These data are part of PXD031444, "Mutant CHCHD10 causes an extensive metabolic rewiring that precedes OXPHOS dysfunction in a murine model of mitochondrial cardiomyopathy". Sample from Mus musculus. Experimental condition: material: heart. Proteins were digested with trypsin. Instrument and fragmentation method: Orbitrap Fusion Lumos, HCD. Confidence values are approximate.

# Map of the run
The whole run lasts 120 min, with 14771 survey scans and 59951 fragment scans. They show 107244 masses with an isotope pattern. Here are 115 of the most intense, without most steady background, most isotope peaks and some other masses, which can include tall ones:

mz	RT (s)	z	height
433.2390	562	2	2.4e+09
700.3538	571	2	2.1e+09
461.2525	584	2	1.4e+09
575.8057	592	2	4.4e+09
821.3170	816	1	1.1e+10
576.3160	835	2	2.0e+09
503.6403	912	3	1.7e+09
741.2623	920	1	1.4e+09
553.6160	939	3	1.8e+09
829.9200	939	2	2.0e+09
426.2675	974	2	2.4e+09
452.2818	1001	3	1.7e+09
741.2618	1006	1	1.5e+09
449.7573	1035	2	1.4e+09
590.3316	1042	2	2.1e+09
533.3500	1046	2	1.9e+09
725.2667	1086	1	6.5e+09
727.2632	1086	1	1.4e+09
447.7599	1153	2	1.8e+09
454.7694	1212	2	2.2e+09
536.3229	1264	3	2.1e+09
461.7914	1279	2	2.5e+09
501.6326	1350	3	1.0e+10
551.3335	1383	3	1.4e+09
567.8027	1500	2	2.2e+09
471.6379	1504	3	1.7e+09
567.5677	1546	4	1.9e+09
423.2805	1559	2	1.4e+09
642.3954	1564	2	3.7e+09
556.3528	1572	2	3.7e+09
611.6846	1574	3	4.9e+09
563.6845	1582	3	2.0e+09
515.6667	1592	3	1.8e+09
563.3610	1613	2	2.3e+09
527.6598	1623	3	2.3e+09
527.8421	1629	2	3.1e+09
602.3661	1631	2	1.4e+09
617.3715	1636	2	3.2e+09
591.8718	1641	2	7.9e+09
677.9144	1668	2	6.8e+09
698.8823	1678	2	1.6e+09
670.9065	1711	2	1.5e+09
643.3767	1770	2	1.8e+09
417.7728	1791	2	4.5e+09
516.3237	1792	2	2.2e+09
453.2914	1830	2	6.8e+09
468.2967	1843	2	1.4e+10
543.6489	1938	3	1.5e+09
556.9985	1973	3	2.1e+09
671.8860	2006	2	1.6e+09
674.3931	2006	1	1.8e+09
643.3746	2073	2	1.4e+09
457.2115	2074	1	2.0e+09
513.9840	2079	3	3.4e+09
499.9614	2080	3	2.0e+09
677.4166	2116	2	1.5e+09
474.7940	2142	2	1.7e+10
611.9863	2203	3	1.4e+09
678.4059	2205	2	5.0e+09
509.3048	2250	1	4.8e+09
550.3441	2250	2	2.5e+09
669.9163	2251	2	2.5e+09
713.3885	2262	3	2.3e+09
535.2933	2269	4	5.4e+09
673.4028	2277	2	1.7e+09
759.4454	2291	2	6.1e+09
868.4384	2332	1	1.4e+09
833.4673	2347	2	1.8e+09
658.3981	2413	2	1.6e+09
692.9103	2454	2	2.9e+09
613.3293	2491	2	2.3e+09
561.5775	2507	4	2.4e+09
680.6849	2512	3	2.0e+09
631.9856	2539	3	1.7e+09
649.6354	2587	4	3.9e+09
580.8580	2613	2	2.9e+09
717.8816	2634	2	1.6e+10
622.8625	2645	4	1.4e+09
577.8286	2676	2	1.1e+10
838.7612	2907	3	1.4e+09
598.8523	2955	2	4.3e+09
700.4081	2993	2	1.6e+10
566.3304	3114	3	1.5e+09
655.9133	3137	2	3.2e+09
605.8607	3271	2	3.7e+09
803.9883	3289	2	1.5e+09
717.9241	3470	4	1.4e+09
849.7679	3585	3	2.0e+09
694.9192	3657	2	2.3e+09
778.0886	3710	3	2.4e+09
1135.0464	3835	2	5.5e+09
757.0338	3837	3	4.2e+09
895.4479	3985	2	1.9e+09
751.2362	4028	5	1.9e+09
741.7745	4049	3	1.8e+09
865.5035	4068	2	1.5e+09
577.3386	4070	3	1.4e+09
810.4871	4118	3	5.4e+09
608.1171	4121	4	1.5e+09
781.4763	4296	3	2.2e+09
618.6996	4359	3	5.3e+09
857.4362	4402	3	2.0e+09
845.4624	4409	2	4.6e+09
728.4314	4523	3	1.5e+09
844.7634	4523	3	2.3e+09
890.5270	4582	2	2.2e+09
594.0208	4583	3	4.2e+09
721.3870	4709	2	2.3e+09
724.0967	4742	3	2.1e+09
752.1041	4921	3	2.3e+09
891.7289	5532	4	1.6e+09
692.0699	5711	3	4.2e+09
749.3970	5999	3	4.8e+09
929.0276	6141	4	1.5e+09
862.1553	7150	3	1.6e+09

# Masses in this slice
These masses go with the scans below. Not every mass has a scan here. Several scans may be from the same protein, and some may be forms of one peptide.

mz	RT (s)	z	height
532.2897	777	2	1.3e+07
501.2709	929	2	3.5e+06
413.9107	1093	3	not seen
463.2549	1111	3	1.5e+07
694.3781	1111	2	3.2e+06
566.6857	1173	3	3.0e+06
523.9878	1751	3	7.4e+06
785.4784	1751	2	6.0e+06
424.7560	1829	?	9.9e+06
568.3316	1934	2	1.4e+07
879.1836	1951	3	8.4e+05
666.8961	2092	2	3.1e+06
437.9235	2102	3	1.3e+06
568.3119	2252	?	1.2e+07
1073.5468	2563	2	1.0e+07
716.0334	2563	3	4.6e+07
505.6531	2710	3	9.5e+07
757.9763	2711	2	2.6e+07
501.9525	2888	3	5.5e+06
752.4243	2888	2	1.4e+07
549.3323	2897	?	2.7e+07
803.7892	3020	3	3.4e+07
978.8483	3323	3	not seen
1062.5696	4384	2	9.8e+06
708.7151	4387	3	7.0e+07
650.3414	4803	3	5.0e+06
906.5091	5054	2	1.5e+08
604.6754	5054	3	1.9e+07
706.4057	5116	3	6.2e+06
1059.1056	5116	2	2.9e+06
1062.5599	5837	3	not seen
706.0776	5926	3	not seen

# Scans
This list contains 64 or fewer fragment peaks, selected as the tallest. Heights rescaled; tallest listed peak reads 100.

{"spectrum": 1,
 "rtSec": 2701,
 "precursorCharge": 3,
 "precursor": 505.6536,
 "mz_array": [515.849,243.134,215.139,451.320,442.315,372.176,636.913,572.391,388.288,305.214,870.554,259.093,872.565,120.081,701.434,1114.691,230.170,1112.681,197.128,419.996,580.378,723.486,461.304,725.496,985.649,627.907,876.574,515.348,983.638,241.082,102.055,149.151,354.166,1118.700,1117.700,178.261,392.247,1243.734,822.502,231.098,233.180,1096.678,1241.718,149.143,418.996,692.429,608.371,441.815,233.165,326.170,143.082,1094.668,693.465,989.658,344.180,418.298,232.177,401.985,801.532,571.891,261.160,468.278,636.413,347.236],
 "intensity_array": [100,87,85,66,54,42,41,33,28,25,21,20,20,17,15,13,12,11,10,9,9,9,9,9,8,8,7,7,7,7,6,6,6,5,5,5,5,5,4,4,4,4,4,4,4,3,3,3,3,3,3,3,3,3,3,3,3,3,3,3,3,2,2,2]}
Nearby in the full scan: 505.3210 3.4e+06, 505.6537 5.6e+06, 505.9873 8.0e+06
Peptide: IEEIFK[TMTpro]K[TMTpro]
Probability: 0.99
Runners-up: none
Source protein: Creatine kinase M-type (Ckm, P07310)
Peak labels:
ion	m/z
y3(2+)	515.849
b2	243.134
a2	215.139
y1	451.320
y2(2+)	442.315
b3	372.176
y5(2+)	636.913
y4(2+)	572.391
cleaved tag	305.214
int. EE	259.093
imm. F	120.081
y6(2+)	701.434
int. FK[TMTpro]	580.378
y5-H2O(2+)	627.907
int. EE-H2O	241.082
imm. E	102.055
b3-H2O	354.166
int. EIFK[TMTpro]	822.502
int. EE-CO	231.098
y6-H2O(2+)	692.429
int. IF-CO	233.165
int. IFK[TMTpro]	693.465
a3	344.180
int. IF	261.160

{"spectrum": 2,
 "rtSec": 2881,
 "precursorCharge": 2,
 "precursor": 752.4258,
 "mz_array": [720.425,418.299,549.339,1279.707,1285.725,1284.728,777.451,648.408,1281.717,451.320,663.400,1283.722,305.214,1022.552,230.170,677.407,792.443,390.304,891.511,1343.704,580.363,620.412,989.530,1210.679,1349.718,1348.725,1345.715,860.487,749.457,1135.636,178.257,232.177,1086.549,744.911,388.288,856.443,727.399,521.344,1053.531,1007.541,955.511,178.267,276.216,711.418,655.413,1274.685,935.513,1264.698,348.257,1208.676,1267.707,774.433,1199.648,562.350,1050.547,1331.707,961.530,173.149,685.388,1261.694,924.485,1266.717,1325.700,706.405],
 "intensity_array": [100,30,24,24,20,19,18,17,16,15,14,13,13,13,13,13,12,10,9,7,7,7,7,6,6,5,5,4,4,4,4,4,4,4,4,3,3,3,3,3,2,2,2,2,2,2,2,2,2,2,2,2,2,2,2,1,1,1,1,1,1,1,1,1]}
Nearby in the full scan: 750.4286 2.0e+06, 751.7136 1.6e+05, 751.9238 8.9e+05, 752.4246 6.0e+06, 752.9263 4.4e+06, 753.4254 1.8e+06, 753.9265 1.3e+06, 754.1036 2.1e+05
Peptide: [TMTpro]-LMVEM[Oxidation]EK[TMTpro]
Probability: 0.99
Runners-up: none
Source protein: Creatine kinase M-type (Ckm, P07310)
Peak labels:
ion	m/z
parent-CH4SO(2+)	720.425
b1	418.299
b2	549.339
b4	777.451
b3	648.408
y1	451.320
y3-CH4SO	663.400
cleaved tag	305.214
y6-CH4SO	1022.552
y4-CH4SO	792.443
a1	390.304
y5-CH4SO	891.511
y2	580.363
a3	620.412
b6-CH4SO	989.530
b5-CH4SO	860.487
a4	749.457
y6	1086.549
y4	856.443
y3	727.399
a2	521.344
b6	1053.531
y5	955.511
y2-H2O	562.350
b5	924.485

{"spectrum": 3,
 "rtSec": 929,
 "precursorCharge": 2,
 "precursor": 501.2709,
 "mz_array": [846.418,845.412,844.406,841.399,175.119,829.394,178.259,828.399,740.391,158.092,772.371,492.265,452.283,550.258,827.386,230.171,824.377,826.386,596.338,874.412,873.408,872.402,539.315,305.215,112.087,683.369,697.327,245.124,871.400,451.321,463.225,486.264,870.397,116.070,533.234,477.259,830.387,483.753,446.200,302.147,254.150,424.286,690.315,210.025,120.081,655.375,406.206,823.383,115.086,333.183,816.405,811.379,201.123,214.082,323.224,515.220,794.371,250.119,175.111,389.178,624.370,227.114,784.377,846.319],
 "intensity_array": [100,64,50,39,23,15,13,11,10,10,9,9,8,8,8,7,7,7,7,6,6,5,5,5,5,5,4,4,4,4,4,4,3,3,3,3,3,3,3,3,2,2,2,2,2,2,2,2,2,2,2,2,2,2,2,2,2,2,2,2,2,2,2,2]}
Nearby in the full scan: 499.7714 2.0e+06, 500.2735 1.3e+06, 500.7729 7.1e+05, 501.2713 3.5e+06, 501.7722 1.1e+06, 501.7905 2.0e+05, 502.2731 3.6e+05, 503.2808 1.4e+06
Peptide: [TMTpro]-FSGSGSR
Probability: 0.99
Runners-up: none
Source protein: a variant or close relative of Igk protein (Igk, Q58EU8)
Peak labels:
ion	m/z
y1	175.119
b5	740.391
y1-NH3	158.092
parent-H2O(2+)	492.265
b1	452.283
y6	550.258
b3	596.338
b2	539.315
cleaved tag	305.215
imm. R-NH3	112.087
b4	683.369
y2-NH3	245.124
y5	463.225
y6-NH3	533.234
y5-NH3	446.200
y3-NH3	302.147
a1	424.286
imm. F	120.081
a4	655.375
y4	406.206
y4-NH3	389.178

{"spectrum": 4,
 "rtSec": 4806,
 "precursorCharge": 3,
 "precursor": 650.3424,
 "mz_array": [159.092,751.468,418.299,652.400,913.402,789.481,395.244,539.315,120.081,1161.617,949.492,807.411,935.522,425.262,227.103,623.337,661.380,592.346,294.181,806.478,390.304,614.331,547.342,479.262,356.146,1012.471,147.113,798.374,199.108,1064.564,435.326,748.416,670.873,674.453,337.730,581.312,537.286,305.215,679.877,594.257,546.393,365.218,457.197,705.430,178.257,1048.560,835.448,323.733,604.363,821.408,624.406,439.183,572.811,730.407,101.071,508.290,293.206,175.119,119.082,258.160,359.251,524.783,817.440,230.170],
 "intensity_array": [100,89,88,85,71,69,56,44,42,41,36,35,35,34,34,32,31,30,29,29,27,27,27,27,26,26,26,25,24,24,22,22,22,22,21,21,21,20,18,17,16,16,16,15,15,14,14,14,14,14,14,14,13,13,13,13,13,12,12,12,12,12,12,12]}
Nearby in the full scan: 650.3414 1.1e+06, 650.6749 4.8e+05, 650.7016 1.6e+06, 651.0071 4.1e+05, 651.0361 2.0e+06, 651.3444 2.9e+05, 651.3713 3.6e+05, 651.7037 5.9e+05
Peptide: [TMTpro]-SFLVWVN[Deamidated]EEDHLR
Probability: 0.99
Runners-up: none
Source protein: Creatine kinase M-type (Ckm, P07310)
Peak labels:
ion	m/z
imm. W	159.092
b4	751.468
b3	652.400
y7	913.402
b2	539.315
imm. F	120.081
y3	425.262
y8	1012.471
y6	798.374
cleaved tag	305.215
a3	624.406
y1	175.119

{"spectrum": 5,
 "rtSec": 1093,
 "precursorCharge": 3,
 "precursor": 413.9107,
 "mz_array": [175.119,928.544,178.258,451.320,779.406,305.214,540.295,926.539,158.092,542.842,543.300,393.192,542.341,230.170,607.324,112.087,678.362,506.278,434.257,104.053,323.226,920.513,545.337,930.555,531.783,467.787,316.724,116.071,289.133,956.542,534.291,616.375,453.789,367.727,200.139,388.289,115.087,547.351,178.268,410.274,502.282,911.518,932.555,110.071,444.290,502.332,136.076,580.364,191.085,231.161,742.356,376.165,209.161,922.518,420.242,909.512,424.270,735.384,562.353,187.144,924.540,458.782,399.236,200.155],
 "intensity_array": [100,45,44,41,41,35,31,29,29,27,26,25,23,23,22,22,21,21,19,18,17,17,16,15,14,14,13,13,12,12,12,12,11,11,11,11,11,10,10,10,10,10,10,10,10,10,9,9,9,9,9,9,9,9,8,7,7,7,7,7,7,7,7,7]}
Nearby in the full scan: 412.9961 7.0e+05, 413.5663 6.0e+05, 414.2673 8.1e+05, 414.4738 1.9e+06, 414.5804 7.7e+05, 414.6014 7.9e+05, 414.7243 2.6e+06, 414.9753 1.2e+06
Peptide: [TMTpro]-RTATLSMR
Probability: 0.99
Runners-up: none
Source protein: BCL2/adenovirus E1B 19 kDa protein-interacting protein 3 (Bnip3, O55003)
Peak labels:
ion	m/z
y1	175.119
y7	779.406
cleaved tag	305.214
y1-NH3	158.092
y3	393.192
y5	607.324
imm. R-NH3	112.087
y6	678.362
y4	506.278
imm. M	104.053
b2-NH3	545.337
b6(2+)	467.787
y2-NH3	289.133
b3-NH3	616.375
b4(2+)	367.727
b1(2+)	231.161
y3-NH3	376.165
b5(2+)	424.270
b6-H2O(2+)	458.782

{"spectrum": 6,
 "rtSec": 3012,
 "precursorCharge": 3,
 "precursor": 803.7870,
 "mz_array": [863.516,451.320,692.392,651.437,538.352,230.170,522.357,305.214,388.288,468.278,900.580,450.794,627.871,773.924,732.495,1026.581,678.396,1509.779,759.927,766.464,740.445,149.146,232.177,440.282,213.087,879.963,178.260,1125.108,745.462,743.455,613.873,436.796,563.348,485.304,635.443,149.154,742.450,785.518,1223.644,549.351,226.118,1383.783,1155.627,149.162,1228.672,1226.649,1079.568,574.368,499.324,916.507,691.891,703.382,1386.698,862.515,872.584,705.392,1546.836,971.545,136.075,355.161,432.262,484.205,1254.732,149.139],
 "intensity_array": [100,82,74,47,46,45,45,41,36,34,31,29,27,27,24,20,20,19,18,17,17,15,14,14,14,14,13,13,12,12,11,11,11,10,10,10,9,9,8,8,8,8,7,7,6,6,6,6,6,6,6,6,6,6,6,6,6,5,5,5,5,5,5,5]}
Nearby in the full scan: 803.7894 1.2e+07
Peptide: [TMTpro]-YK[TMTpro]PQEEYPDLSK[TMTpro]
Probability: 0.99
Runners-up: none
Source protein: Creatine kinase M-type (Ckm, P07310)
Peak labels:
ion	m/z
y5	863.516
y1	451.320
b6(2+)	692.392
y3	651.437
y2	538.352
cleaved tag	305.214
b1	468.278
b2	900.580
b2(2+)	450.794
b5(2+)	627.871
b7(2+)	773.924
y6	1026.581
y10	1509.779
y4	766.464
a1	440.282
int. PD	213.087
b9(2+)	879.963
b4(2+)	563.348
int. PQ	226.118
b6	1383.783
y7	1155.627
b3(2+)	499.324
a2	872.584
b7	1546.836
y11(2+)	971.545
imm. Y	136.075
int. PQE	355.161
y5(2+)	432.262
int. PQEE	484.205
b5	1254.732

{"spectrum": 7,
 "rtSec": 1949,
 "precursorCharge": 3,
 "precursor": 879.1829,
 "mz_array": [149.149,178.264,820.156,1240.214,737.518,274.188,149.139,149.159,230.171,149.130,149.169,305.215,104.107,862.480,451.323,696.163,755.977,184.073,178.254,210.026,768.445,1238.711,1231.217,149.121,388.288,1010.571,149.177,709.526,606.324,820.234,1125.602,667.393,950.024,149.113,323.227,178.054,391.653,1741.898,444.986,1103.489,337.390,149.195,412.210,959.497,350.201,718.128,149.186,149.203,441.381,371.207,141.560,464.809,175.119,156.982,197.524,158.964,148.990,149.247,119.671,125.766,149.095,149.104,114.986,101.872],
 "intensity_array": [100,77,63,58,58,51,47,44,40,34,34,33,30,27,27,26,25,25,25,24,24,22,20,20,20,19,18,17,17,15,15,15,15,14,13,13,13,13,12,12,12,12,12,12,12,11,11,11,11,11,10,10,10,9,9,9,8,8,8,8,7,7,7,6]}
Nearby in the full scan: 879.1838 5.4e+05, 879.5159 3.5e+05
Peptide: [TMTpro]-K[TMTpro]PK[TMTpro]EDDLETSEK[TMTpro]
Probability: 0.99
Runners-up: none
Source protein: A-kinase anchor protein 12 (Akap12, Q9WTQ5)
Peak labels:
ion	m/z
b1	737.518
cleaved tag	305.215
y1	451.323
b5(2+)	755.977
y4	768.445
y6	1010.571
a1	709.526
y7	1125.602
y3	667.393
y11(2+)	950.024

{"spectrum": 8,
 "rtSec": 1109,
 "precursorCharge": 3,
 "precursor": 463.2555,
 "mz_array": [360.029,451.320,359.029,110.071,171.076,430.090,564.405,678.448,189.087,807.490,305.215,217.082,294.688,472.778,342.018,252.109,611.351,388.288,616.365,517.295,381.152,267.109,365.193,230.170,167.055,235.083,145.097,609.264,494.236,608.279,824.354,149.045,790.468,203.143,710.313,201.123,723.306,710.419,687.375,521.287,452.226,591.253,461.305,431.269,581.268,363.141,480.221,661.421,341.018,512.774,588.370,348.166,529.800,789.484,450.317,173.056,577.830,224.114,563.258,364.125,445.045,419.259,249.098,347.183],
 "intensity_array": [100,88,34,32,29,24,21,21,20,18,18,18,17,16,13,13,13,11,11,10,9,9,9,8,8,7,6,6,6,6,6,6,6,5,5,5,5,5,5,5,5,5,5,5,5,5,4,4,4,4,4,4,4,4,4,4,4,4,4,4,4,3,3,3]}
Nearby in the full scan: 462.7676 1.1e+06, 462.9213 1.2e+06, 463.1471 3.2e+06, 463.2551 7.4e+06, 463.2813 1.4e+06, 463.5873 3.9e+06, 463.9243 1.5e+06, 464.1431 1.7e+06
Peptide: TDLNHENLK[TMTpro]
Probability: 0.99
Runners-up: none
Source protein: Creatine kinase M-type (Ckm, P07310)
Peak labels:
ion	m/z
y1	451.320
imm. H	110.071
y2	564.405
y3	678.448
a2	189.087
y4	807.490
cleaved tag	305.215
b2	217.082
y5(2+)	472.778
int. NHE	381.152
int. LNH	365.193
int. LNHE	494.236
b7	824.354
y4-NH3	790.468
b6	710.313
y6-NH3(2+)	521.287
b5	581.268
int. NHE-H2O	363.141
int. DLNH	480.221
y3-NH3	661.421
y6(2+)	529.800
y4-H2O	789.484
y7-NH3(2+)	577.830
b5-H2O	563.258

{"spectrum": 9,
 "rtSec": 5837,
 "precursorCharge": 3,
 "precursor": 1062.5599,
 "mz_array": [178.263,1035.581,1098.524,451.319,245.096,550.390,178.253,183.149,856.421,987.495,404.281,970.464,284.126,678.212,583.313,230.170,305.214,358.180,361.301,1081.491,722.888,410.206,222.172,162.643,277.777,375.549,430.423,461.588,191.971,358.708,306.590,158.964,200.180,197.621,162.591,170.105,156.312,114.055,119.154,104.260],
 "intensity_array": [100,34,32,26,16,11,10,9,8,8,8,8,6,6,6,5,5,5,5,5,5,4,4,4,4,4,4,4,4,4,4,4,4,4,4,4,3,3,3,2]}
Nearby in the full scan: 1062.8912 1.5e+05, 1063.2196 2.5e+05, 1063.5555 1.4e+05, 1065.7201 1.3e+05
Peptide: [TMTpro]-VYC[Carbamidomethyl]ENQPM[Oxidation]LPIGLSDIPGEAMVK[TMTpro]
Probability: 0.90
Runners-up: none
Source protein: Casein kinase II subunit beta (Csnk2b, P67871)
Peak labels:
ion	m/z
y7	1035.581
b6	1098.524
y1	451.319
y2	550.390
b4	856.421
b1	404.281
b5	970.464
int. PGE	284.126
int. PIGLSD	583.313
cleaved tag	305.214
int. PM[Oxidation]L	358.180
b6-NH3	1081.491

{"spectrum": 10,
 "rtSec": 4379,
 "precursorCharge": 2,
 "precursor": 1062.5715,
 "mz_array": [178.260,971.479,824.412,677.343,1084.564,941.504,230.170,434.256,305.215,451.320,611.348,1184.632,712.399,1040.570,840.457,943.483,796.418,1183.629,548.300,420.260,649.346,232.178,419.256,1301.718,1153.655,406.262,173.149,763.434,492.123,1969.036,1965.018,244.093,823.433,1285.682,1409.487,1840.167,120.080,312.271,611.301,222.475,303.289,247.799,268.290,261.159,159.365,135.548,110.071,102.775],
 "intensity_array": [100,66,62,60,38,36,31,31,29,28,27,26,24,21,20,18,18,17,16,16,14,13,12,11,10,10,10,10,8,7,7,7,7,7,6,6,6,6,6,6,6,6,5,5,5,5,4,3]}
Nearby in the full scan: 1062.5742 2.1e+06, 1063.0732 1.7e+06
Peptide: [TMTpro]-ENEFFIVTQTC[Carbamidomethyl]K[TMTpro]
Probability: 0.99
Runners-up: none
Source protein: Kininogen-1 (Kng1, O08677)
Peak labels:
ion	m/z
b5	971.479
b4	824.412
b3	677.343
b6	1084.564
y5	941.504
b1	434.256
cleaved tag	305.215
y1	451.320
y2	611.348
y3	712.399
y6	1040.570
y4	840.457
a5	943.483
a4	796.418
b7	1183.629
b2	548.300
a3	649.346
y7	1153.655
a1	406.262
int. NE	244.093
y4-NH3	823.433
imm. F	120.080
int. FI	261.159

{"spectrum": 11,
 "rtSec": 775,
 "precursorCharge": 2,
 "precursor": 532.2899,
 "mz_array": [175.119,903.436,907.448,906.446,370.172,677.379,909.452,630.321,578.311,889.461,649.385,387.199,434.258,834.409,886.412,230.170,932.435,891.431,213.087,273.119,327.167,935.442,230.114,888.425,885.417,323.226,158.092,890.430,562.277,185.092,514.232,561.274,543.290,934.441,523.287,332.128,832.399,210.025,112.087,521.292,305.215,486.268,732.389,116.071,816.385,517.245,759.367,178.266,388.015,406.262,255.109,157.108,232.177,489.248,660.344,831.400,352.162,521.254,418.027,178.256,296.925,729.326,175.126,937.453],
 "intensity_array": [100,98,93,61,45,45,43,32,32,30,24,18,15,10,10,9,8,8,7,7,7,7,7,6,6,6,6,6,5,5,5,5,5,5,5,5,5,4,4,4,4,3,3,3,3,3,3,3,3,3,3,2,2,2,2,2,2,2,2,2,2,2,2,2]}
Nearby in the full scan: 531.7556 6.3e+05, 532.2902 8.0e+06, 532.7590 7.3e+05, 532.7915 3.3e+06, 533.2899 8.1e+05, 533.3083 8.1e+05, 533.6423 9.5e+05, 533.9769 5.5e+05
Peptide: [TMTpro]-ESGVPDR
Probability: 0.99
Runners-up: none
Source protein: Igk protein (Igk, Q58EU8)
Peak labels:
ion	m/z
y1	175.119
y3-NH3	370.172
b4	677.379
y6	630.321
b3	578.311
b6	889.461
a4	649.385
y3	387.199
b1	434.258
int. PD	213.087
y2-NH3	273.119
y1-NH3	158.092
int. PD-CO	185.092
y5	543.290
parent-H2O(2+)	523.287
imm. R-NH3	112.087
b2	521.292
cleaved tag	305.215
y4	486.268
a1	406.262
y1-H2O	157.108

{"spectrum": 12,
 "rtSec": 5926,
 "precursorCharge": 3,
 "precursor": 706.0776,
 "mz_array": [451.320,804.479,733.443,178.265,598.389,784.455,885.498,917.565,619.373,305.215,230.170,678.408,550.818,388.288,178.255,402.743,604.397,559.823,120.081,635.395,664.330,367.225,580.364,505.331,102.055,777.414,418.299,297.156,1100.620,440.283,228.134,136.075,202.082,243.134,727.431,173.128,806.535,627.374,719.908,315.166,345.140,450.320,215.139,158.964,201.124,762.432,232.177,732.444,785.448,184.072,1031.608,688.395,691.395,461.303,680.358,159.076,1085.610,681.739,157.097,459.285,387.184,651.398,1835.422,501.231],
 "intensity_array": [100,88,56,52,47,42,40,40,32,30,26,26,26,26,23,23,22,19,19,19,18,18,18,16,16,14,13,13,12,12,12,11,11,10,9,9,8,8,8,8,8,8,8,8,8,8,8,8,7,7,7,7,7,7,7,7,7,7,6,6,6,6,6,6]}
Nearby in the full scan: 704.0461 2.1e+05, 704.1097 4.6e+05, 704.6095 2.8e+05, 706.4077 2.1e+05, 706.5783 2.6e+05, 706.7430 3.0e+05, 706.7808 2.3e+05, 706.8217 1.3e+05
Peptide: [TMTpro]-LSVEALNSLTGEFK[TMTpro]
Probability: 0.99
Runners-up: none
Source protein: Creatine kinase M-type (Ckm, P07310)
Peak labels:
ion	m/z
y1	451.320
b5	804.479
b4	733.443
y2	598.389
y4	784.455
y5	885.498
b6	917.565
cleaved tag	305.215
b3	604.397
imm. F	120.081
b2	505.331
imm. E	102.055
b1	418.299
int. LNS-H2O	297.156
b8-H2O	1100.620
int. LN	228.134
int. NS	202.082
y3	727.431
int. SL-CO	173.128
int. LNS	315.166
int. LT	215.139
int. SL	201.124
int. NS-H2O	184.072
b7	1031.608
int. TG	159.076
y7	1085.610
int. SVEA	387.184

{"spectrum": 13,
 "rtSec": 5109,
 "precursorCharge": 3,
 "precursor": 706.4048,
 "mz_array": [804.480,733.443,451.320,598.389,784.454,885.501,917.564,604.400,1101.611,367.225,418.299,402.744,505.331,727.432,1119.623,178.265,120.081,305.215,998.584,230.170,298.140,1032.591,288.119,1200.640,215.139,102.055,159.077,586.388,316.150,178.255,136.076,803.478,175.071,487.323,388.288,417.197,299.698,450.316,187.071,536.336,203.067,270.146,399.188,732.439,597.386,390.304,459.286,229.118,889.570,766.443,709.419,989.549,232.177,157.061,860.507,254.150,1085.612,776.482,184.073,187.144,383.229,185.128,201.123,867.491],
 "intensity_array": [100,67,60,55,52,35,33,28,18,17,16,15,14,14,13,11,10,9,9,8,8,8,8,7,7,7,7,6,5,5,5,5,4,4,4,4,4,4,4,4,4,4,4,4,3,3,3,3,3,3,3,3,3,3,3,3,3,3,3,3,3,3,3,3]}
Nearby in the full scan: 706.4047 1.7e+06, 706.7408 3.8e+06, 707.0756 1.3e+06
Compared with scan 12, the neutral mass is about 0.98 Da heavier. The peaks in common include scan 12's b5, b6, y1, y2, y3, y4, y5 and y7. Shifted by that mass: that scan's b7 to 1032.591.
Peptide: [TMTpro]-LSVEALN[Deamidated]SLTGEFK[TMTpro]
Probability: 0.99
Runners-up: none
Source protein: Creatine kinase M-type (Ckm, P07310)
Peak labels:
ion	m/z
b5	804.480
b4	733.443
y1	451.320
y2	598.389
y4	784.454
y5	885.501
b6	917.564
b3	604.400
b8-H2O	1101.611
b1	418.299
b2	505.331
y3	727.432
b8	1119.623
imm. F	120.081
cleaved tag	305.215
y6	998.584
int. SVE-H2O	298.140
b7	1032.591
int. TGE	288.119
y8	1200.640
int. LT	215.139
imm. E	102.055
int. TG	159.077
b3-H2O	586.388
int. SVE	316.150
int. N[Deamidated]S-CO	175.071
b2-H2O	487.323
int. N[Deamidated]SLT	417.197
y2(2+)	299.698
int. GE	187.071
int. N[Deamidated]S	203.067
a1	390.304
int. VE	229.118
a6	889.570
y4-H2O	766.443
y3-H2O	709.419
y7	1085.612
a5	776.482
int. LT-CO	187.144
int. AL	185.128
int. SL	201.123
y5-H2O	867.491

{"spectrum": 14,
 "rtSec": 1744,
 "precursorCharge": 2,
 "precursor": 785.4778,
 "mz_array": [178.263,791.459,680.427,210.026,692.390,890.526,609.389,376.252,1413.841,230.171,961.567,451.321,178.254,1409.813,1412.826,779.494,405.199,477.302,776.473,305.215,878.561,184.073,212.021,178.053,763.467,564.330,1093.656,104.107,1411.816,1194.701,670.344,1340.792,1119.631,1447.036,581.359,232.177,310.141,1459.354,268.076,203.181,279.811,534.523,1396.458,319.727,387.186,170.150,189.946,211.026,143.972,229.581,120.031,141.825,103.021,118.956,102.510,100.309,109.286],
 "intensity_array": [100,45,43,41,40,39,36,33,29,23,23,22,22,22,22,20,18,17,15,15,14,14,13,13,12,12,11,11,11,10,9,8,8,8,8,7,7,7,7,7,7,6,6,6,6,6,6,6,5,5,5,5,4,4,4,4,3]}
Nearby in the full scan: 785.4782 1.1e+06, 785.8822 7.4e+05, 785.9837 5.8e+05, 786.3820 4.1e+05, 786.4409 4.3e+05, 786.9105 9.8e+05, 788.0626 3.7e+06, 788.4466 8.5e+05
Peptide: [TMTpro]-ATSQVVAGTK[TMTpro]
Probability: 0.99
Runners-up: none
Source protein: Kininogen-1 (Kng1, O08677)
Peak labels:
ion	m/z
b5	791.459
y4	680.427
b4	692.390
b6	890.526
y3	609.389
b1	376.252
b7	961.567
y1	451.321
y5	779.494
b2	477.302
parent-H2O(2+)	776.473
cleaved tag	305.215
y6	878.561
a5	763.467
b3	564.330
y8	1093.656
y9	1194.701
b9	1119.631

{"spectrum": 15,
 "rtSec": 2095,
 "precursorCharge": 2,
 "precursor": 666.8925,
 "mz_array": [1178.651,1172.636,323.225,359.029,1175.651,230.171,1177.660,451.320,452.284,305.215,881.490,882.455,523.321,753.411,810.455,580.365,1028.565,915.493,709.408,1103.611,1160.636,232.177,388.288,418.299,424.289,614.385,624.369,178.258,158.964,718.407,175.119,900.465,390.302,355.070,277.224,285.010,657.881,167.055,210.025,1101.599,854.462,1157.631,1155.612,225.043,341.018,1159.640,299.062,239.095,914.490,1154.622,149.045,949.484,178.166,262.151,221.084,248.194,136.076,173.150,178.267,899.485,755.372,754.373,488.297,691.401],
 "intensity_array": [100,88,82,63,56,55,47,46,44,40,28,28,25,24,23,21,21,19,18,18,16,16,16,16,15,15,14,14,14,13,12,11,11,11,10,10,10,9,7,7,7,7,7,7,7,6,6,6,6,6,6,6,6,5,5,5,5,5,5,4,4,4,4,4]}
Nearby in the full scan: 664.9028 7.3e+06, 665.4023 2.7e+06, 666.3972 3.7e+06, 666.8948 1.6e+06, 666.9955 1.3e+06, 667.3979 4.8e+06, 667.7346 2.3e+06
Peptide: no confident match

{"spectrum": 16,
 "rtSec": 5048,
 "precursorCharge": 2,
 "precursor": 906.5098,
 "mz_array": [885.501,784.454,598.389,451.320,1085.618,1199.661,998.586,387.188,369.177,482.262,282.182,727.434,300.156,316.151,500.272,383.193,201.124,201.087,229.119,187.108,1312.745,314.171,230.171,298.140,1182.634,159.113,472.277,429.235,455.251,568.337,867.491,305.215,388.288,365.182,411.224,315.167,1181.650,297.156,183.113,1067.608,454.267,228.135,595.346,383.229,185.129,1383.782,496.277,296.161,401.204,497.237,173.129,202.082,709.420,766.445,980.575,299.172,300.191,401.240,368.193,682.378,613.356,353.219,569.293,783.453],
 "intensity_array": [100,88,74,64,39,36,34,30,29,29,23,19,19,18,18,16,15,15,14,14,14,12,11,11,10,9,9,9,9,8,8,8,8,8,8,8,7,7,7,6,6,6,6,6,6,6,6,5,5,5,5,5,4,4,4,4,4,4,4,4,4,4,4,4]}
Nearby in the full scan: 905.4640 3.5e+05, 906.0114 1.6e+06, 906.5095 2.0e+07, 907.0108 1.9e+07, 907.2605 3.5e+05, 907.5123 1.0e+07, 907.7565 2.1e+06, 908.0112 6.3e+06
Relative to scan 12, the neutral mass is about 304.21 Da lighter. Recurring here: scan 12's y1, y2, y3, y4, y5 and y7. Shifted by that mass: that scan's b2 to 201.124, b3 to 300.191, b4 to 429.235, b5 to 500.272, b6 to 613.356.
Peptide: LSVEALNSLTGEFK[TMTpro]
Probability: 0.99
Runners-up: none
Source protein: Creatine kinase M-type (Ckm, P07310)
Peak labels:
ion	m/z
y5	885.501
y4	784.454
y2	598.389
y1	451.320
y7	1085.618
y8	1199.661
y6	998.586
int. SVEA	387.188
b5-H2O	482.262
b3-H2O	282.182
y3	727.434
int. VEA	300.156
int. SVE	316.151
b5	500.272
b2	201.124
int. EA	201.087
int. VE	229.119
int. SV	187.108
y9	1312.745
int. EAL	314.171
int. SVE-H2O	298.140
y8-NH3	1182.634
int. SV-CO	159.113
a5	472.277
b4	429.235
y5-H2O	867.491
cleaved tag	305.215
b4-H2O	411.224
int. LNS	315.167
y8-H2O	1181.650
int. LNS-H2O	297.156
b2-H2O	183.113
y7-H2O	1067.608
int. LN	228.135
b6-H2O	595.346
int. AL	185.129
y10	1383.782
int. EAL-H2O	296.161
int. LTGE	401.204
a2	173.129
int. NS	202.082
y3-H2O	709.420
y4-H2O	766.445
y6-H2O	980.575
int. ALN	299.172
b3	300.191
a4	401.240
b6	613.356

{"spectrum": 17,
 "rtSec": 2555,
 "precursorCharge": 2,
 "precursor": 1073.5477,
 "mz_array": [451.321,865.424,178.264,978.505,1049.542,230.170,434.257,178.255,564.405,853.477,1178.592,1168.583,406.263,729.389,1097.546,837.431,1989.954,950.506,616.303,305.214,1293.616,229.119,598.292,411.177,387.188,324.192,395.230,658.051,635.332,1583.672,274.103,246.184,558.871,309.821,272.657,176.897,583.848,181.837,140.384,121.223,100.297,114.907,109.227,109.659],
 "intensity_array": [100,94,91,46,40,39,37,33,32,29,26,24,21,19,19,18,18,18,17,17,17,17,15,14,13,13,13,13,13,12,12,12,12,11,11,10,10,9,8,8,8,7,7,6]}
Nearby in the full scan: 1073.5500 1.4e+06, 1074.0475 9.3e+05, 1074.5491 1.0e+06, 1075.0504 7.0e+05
Peptide: [TMTpro]-ESNTELAEDC[Carbamidomethyl]EIK[TMTpro]
Probability: 0.99
Runners-up: none
Source protein: Kininogen-1 (Kng1, O08677)
Peak labels:
ion	m/z
y1	451.321
b5	865.424
b6	978.505
b7	1049.542
b1	434.257
y2	564.405
y4	853.477
b8	1178.592
y7	1168.583
a1	406.263
y6	1097.546
a5	837.431
a6	950.506
cleaved tag	305.214
b9	1293.616
b3	635.332

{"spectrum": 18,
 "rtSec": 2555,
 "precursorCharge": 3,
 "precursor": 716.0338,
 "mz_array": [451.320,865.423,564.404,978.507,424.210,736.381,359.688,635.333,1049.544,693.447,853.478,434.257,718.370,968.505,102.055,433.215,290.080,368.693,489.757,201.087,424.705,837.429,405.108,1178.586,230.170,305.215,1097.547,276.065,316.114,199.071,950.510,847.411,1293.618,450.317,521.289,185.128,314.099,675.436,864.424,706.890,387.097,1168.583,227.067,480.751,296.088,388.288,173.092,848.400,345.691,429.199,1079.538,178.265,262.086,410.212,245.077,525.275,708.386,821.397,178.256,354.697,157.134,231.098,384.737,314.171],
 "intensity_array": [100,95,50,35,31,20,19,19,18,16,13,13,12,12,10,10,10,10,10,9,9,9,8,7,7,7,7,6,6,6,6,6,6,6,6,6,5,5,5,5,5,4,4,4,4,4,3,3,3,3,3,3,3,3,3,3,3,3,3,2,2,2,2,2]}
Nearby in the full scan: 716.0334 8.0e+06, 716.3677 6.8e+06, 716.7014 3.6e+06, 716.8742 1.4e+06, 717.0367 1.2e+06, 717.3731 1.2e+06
Same neutral mass as scan 17, at another charge and at about the same time. Shared peaks include scan 17's b7, b8, b9, y1, y2, y4, y6 and y7.
Peptide: [TMTpro]-ESNTELAEDC[Carbamidomethyl]EIK[TMTpro]
Probability: 0.99
Runners-up: none
Source protein: Kininogen-1 (Kng1, O08677)
Peak labels:
ion	m/z
y1	451.320
b5	865.423
y2	564.404
b6	978.507
b4	736.381
b3	635.333
b7	1049.544
y3	693.447
y4	853.478
b1	434.257
b4-H2O	718.370
y5	968.505
imm. E	102.055
int. C[Carbamidomethyl]E	290.080
int. AE	201.087
a5	837.429
int. EDC[Carbamidomethyl]	405.108
b8	1178.586
cleaved tag	305.215
y6	1097.547
int. DC[Carbamidomethyl]	276.065
int. AED	316.114
a6	950.510
b5-H2O	847.411
b9	1293.618
b2	521.289
int. LA	185.128
y3-H2O	675.436
int. EDC[Carbamidomethyl]-H2O	387.097
y7	1168.583
int. ED-H2O	227.067
int. AE-CO	173.092
b5-NH3	848.400
int. LAED	429.199
y6-H2O	1079.538
int. C[Carbamidomethyl]E-CO	262.086
int. ED	245.077
a4	708.386
int. LA-CO	157.134
int. TE	231.098
int. ELA	314.171

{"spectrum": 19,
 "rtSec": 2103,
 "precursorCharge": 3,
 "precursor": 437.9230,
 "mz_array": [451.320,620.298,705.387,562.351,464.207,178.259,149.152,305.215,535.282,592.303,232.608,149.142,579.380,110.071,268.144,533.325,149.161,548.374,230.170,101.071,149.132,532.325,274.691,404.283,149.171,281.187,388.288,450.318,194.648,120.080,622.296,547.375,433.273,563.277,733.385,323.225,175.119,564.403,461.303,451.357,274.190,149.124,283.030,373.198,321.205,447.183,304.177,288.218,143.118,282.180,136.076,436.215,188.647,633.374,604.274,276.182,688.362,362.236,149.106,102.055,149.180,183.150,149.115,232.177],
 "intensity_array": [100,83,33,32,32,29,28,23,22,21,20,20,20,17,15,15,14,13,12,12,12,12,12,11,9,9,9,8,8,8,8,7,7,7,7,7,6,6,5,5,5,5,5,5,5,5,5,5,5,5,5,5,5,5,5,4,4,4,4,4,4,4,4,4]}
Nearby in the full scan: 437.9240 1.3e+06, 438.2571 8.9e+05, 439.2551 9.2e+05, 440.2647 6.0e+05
Peptide: RFC[Carbamidomethyl]VGLQK[TMTpro]
Probability: 0.99
Runners-up: none
Source protein: Creatine kinase M-type (Ckm, P07310)
Peak labels:
ion	m/z
y1	451.320
b5	620.298
a6	705.387
y2-NH3	562.351
b3	464.207
cleaved tag	305.215
a4	535.282
a5	592.303
b3(2+)	232.608
y2	579.380
imm. Q	101.071
imm. F	120.080
b4	563.277
b6	733.385
b3-NH3	447.183
b2	304.177
a3	436.215
a2	276.182

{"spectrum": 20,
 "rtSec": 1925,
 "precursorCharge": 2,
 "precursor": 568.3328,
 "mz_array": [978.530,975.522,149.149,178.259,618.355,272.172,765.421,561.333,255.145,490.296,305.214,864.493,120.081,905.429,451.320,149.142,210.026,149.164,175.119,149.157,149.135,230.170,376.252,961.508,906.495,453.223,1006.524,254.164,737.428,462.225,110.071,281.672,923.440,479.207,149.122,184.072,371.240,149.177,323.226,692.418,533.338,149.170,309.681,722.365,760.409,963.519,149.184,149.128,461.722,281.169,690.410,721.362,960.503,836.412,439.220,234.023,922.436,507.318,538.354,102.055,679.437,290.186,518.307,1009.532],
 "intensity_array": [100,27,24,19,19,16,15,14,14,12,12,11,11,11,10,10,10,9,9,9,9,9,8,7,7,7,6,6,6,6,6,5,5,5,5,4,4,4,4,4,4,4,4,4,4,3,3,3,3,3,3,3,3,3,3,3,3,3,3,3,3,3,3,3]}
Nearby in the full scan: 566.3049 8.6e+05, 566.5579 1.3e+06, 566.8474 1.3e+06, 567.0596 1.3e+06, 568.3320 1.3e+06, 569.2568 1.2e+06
Peptide: [TMTpro]-ANQFVPR
Probability: 0.99
Runners-up: none
Source protein: Casein kinase II subunit beta (Csnk2b, P67871)
Peak labels:
ion	m/z
b3	618.355
y2	272.172
b4	765.421
y2-NH3	255.145
b2	490.296
cleaved tag	305.214
b5	864.493
imm. F	120.081
y1	175.119
b1	376.252
a4	737.428
y3	371.240
y6	760.409
y4	518.307

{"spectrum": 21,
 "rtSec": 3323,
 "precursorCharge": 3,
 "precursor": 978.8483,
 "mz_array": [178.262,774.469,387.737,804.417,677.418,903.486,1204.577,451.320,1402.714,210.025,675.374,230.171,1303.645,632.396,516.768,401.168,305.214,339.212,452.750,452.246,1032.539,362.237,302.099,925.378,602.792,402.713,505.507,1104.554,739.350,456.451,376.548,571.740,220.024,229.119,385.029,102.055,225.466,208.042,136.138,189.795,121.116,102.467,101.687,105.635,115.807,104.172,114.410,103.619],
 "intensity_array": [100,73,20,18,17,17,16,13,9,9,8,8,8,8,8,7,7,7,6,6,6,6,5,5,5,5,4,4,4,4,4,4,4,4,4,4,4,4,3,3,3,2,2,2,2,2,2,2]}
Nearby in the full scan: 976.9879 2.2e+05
Peptide: [TMTpro]-GQGGAEVEGDVVVEGSGESLPPEK[TMTpro]
Probability: 0.90
Runners-up: none
Source protein: A-kinase anchor protein 12 (Akap12, Q9WTQ5)
Peak labels:
ion	m/z
y4	774.469
y4(2+)	387.737
b6	804.417
y3	677.418
b7	903.486
b10	1204.577
y1	451.320
b12	1402.714
b5	675.374
b11	1303.645
int. VEGD	401.168
cleaved tag	305.214
y3(2+)	339.212
b1	362.237
int. EGD	302.099
int. EV	229.119
imm. E	102.055

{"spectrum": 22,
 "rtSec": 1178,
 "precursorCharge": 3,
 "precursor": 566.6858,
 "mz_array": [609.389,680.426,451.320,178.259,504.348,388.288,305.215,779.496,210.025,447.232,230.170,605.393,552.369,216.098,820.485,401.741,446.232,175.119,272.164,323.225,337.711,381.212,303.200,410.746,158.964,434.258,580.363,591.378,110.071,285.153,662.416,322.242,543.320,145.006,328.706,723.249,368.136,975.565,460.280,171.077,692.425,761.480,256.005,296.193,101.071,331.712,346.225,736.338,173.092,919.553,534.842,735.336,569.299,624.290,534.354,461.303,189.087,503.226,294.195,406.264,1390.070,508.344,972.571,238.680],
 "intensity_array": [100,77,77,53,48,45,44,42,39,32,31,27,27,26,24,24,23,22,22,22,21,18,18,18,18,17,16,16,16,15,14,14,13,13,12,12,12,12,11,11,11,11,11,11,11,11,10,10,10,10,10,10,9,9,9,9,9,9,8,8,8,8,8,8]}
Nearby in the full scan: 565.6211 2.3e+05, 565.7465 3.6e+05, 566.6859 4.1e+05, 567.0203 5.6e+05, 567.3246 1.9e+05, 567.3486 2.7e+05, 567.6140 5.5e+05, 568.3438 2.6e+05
Against scan 14, this peptide measures about 128.09 Da heavier. Recurring here: that scan's y1, y3, y4 and y5. Moved by the same mass: that scan's b1 to 504.348 (b2 here), b2 to 605.393 (b3 here), b3 to 692.425 (b4 here), b4 to 820.485 (b5 here), b5 to 919.553 (b6 here).
Peptide: K[TMTpro]ATSQVVAGTK[TMTpro]
Probability: 0.95
Runners-up: none
Source protein: Kininogen-1 (Kng1, O08677)
Peak labels:
ion	m/z
y3	609.389
y4	680.426
y1	451.320
b2	504.348
cleaved tag	305.215
y5	779.496
b3	605.393
y2	552.369
int. SQ	216.098
b5	820.485
b5-H2O(2+)	401.741
b4-H2O(2+)	337.711
b3(2+)	303.200
b5(2+)	410.746
y3-H2O	591.378
y4-H2O	662.416
b6(2+)	460.280
int. TS-H2O	171.077
b4	692.425
y5-H2O	761.480
y3-H2O(2+)	296.193
imm. Q	101.071
y4-H2O(2+)	331.712
int. AT	173.092
b6	919.553
y2-H2O	534.354
int. TS	189.087
b3-H2O(2+)	294.195

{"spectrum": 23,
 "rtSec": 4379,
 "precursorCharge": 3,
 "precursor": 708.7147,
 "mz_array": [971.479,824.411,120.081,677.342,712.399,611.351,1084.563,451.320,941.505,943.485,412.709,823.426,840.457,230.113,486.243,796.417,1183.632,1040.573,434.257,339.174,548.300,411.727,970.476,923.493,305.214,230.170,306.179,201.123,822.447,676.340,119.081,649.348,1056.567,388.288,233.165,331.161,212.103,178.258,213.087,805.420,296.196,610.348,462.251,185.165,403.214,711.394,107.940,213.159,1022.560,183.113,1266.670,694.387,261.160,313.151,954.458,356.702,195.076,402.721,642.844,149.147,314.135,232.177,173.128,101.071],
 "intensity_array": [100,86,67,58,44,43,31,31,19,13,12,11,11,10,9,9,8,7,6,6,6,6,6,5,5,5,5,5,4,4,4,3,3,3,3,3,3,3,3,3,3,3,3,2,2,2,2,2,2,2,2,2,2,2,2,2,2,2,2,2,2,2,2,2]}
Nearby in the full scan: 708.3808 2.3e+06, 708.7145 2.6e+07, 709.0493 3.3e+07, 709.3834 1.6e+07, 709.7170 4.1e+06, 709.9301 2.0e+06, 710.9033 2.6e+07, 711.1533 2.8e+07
Same neutral mass as scan 10, in a different charge state and at about the same time. Shared peaks include scan 10's b6, b7, y1, y2, y3, y4, y5 and y6.
Peptide: [TMTpro]-ENEFFIVTQTC[Carbamidomethyl]K[TMTpro]
Probability: 0.99
Runners-up: none
Source protein: Kininogen-1 (Kng1, O08677)
Peak labels:
ion	m/z
b5	971.479
b4	824.411
imm. F	120.081
b3	677.342
y3	712.399
y2	611.351
b6	1084.563
y1	451.320
y5	941.505
a5	943.485
y4-NH3	823.426
y4	840.457
int. TQ	230.113
a4	796.417
b7	1183.632
y6	1040.573
b1	434.257
b2	548.300
y4-H2O(2+)	411.727
y5-H2O	923.493
cleaved tag	305.214
y2(2+)	306.179
int. VT	201.123
y4-H2O	822.447
a3	649.348
a6	1056.567
int. FI-CO	233.165
int. TQT	331.161
int. TQ-H2O	212.103
y5-H2O(2+)	462.251
int. IV-CO	185.165
int. IV	213.159
y6-H2O	1022.560
int. VT-H2O	183.113
b8-H2O	1266.670
y3-H2O	694.387
int. FI	261.160
int. TQT-H2O	313.151
b5-NH3	954.458
y3(2+)	356.702
int. VT-CO	173.128
imm. Q	101.071

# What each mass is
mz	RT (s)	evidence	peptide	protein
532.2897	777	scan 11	[TMTpro]-ESGVPDR	Igk
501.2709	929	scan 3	[TMTpro]-FSGSGSR	a variant or close relative of Igk
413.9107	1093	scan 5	[TMTpro]-RTATLSMR	Bnip3
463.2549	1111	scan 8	TDLNHENLK[TMTpro]	Ckm
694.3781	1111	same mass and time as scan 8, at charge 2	TDLNHENLK[TMTpro]	Ckm
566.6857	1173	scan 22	K[TMTpro]ATSQVVAGTK[TMTpro]	Kng1
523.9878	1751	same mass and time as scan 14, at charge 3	[TMTpro]-ATSQVVAGTK[TMTpro]	Kng1
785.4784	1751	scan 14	[TMTpro]-ATSQVVAGTK[TMTpro]	Kng1
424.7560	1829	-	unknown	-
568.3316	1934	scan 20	[TMTpro]-ANQFVPR	Csnk2b
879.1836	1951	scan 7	[TMTpro]-K[TMTpro]PK[TMTpro]EDDLETSEK[TMTpro]	Akap12
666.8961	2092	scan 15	unknown	-
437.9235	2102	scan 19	RFC[Carbamidomethyl]VGLQK[TMTpro]	Ckm
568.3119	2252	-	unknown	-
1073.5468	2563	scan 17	[TMTpro]-ESNTELAEDC[Carbamidomethyl]EIK[TMTpro]	Kng1
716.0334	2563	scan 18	[TMTpro]-ESNTELAEDC[Carbamidomethyl]EIK[TMTpro]	Kng1
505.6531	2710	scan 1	IEEIFK[TMTpro]K[TMTpro]	Ckm
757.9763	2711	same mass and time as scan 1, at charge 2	IEEIFK[TMTpro]K[TMTpro]	Ckm
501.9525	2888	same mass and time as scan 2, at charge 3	[TMTpro]-LMVEM[Oxidation]EK[TMTpro]	Ckm
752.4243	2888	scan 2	[TMTpro]-LMVEM[Oxidation]EK[TMTpro]	Ckm
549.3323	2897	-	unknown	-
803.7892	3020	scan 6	[TMTpro]-YK[TMTpro]PQEEYPDLSK[TMTpro]	Ckm
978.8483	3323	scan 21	[TMTpro]-GQGGAEVEGDVVVEGSGESLPPEK[TMTpro]	Akap12
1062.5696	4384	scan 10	[TMTpro]-ENEFFIVTQTC[Carbamidomethyl]K[TMTpro]	Kng1
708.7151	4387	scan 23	[TMTpro]-ENEFFIVTQTC[Carbamidomethyl]K[TMTpro]	Kng1
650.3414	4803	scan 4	[TMTpro]-SFLVWVN[Deamidated]EEDHLR	Ckm
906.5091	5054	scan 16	LSVEALNSLTGEFK[TMTpro]	Ckm
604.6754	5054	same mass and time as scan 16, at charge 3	LSVEALNSLTGEFK[TMTpro]	Ckm
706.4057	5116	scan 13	[TMTpro]-LSVEALN[Deamidated]SLTGEFK[TMTpro]	Ckm
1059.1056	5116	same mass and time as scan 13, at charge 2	[TMTpro]-LSVEALN[Deamidated]SLTGEFK[TMTpro]	Ckm
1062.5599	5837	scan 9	[TMTpro]-VYC[Carbamidomethyl]ENQPM[Oxidation]LPIGLSDIPGEAMVK[TMTpro]	Csnk2b
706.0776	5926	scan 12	[TMTpro]-LSVEALNSLTGEFK[TMTpro]	Ckm

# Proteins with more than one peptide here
- Scans 1, 2, 4, 6, 8, 12, 13, 16 and 19: 7 peptides of Creatine kinase M-type (Ckm, P07310). These scans cover residues 14-25, 108-116, 157-170, 224-236, 252-266 and 359-365 of its 381 residues.
- Scans 3 and 11: 2 peptides of Igk protein (Igk, Q58EU8) or of its close relatives.
- Scans 7 and 21: 2 peptides of A-kinase anchor protein 12 (Akap12, Q9WTQ5). These scans cover residues 302-313 and 407-430 of its 1684 residues.
- Scans 9 and 20: 2 peptides of Casein kinase II subunit beta (Csnk2b, P67871). These scans cover residues 112-134 and 180-186 of its 215 residues.
- Scans 10, 14, 17, 18, 22 and 23: 4 peptides of Kininogen-1 (Kng1, O08677). These scans cover residues 115-126, 305-315 and 330-342 of its 661 residues.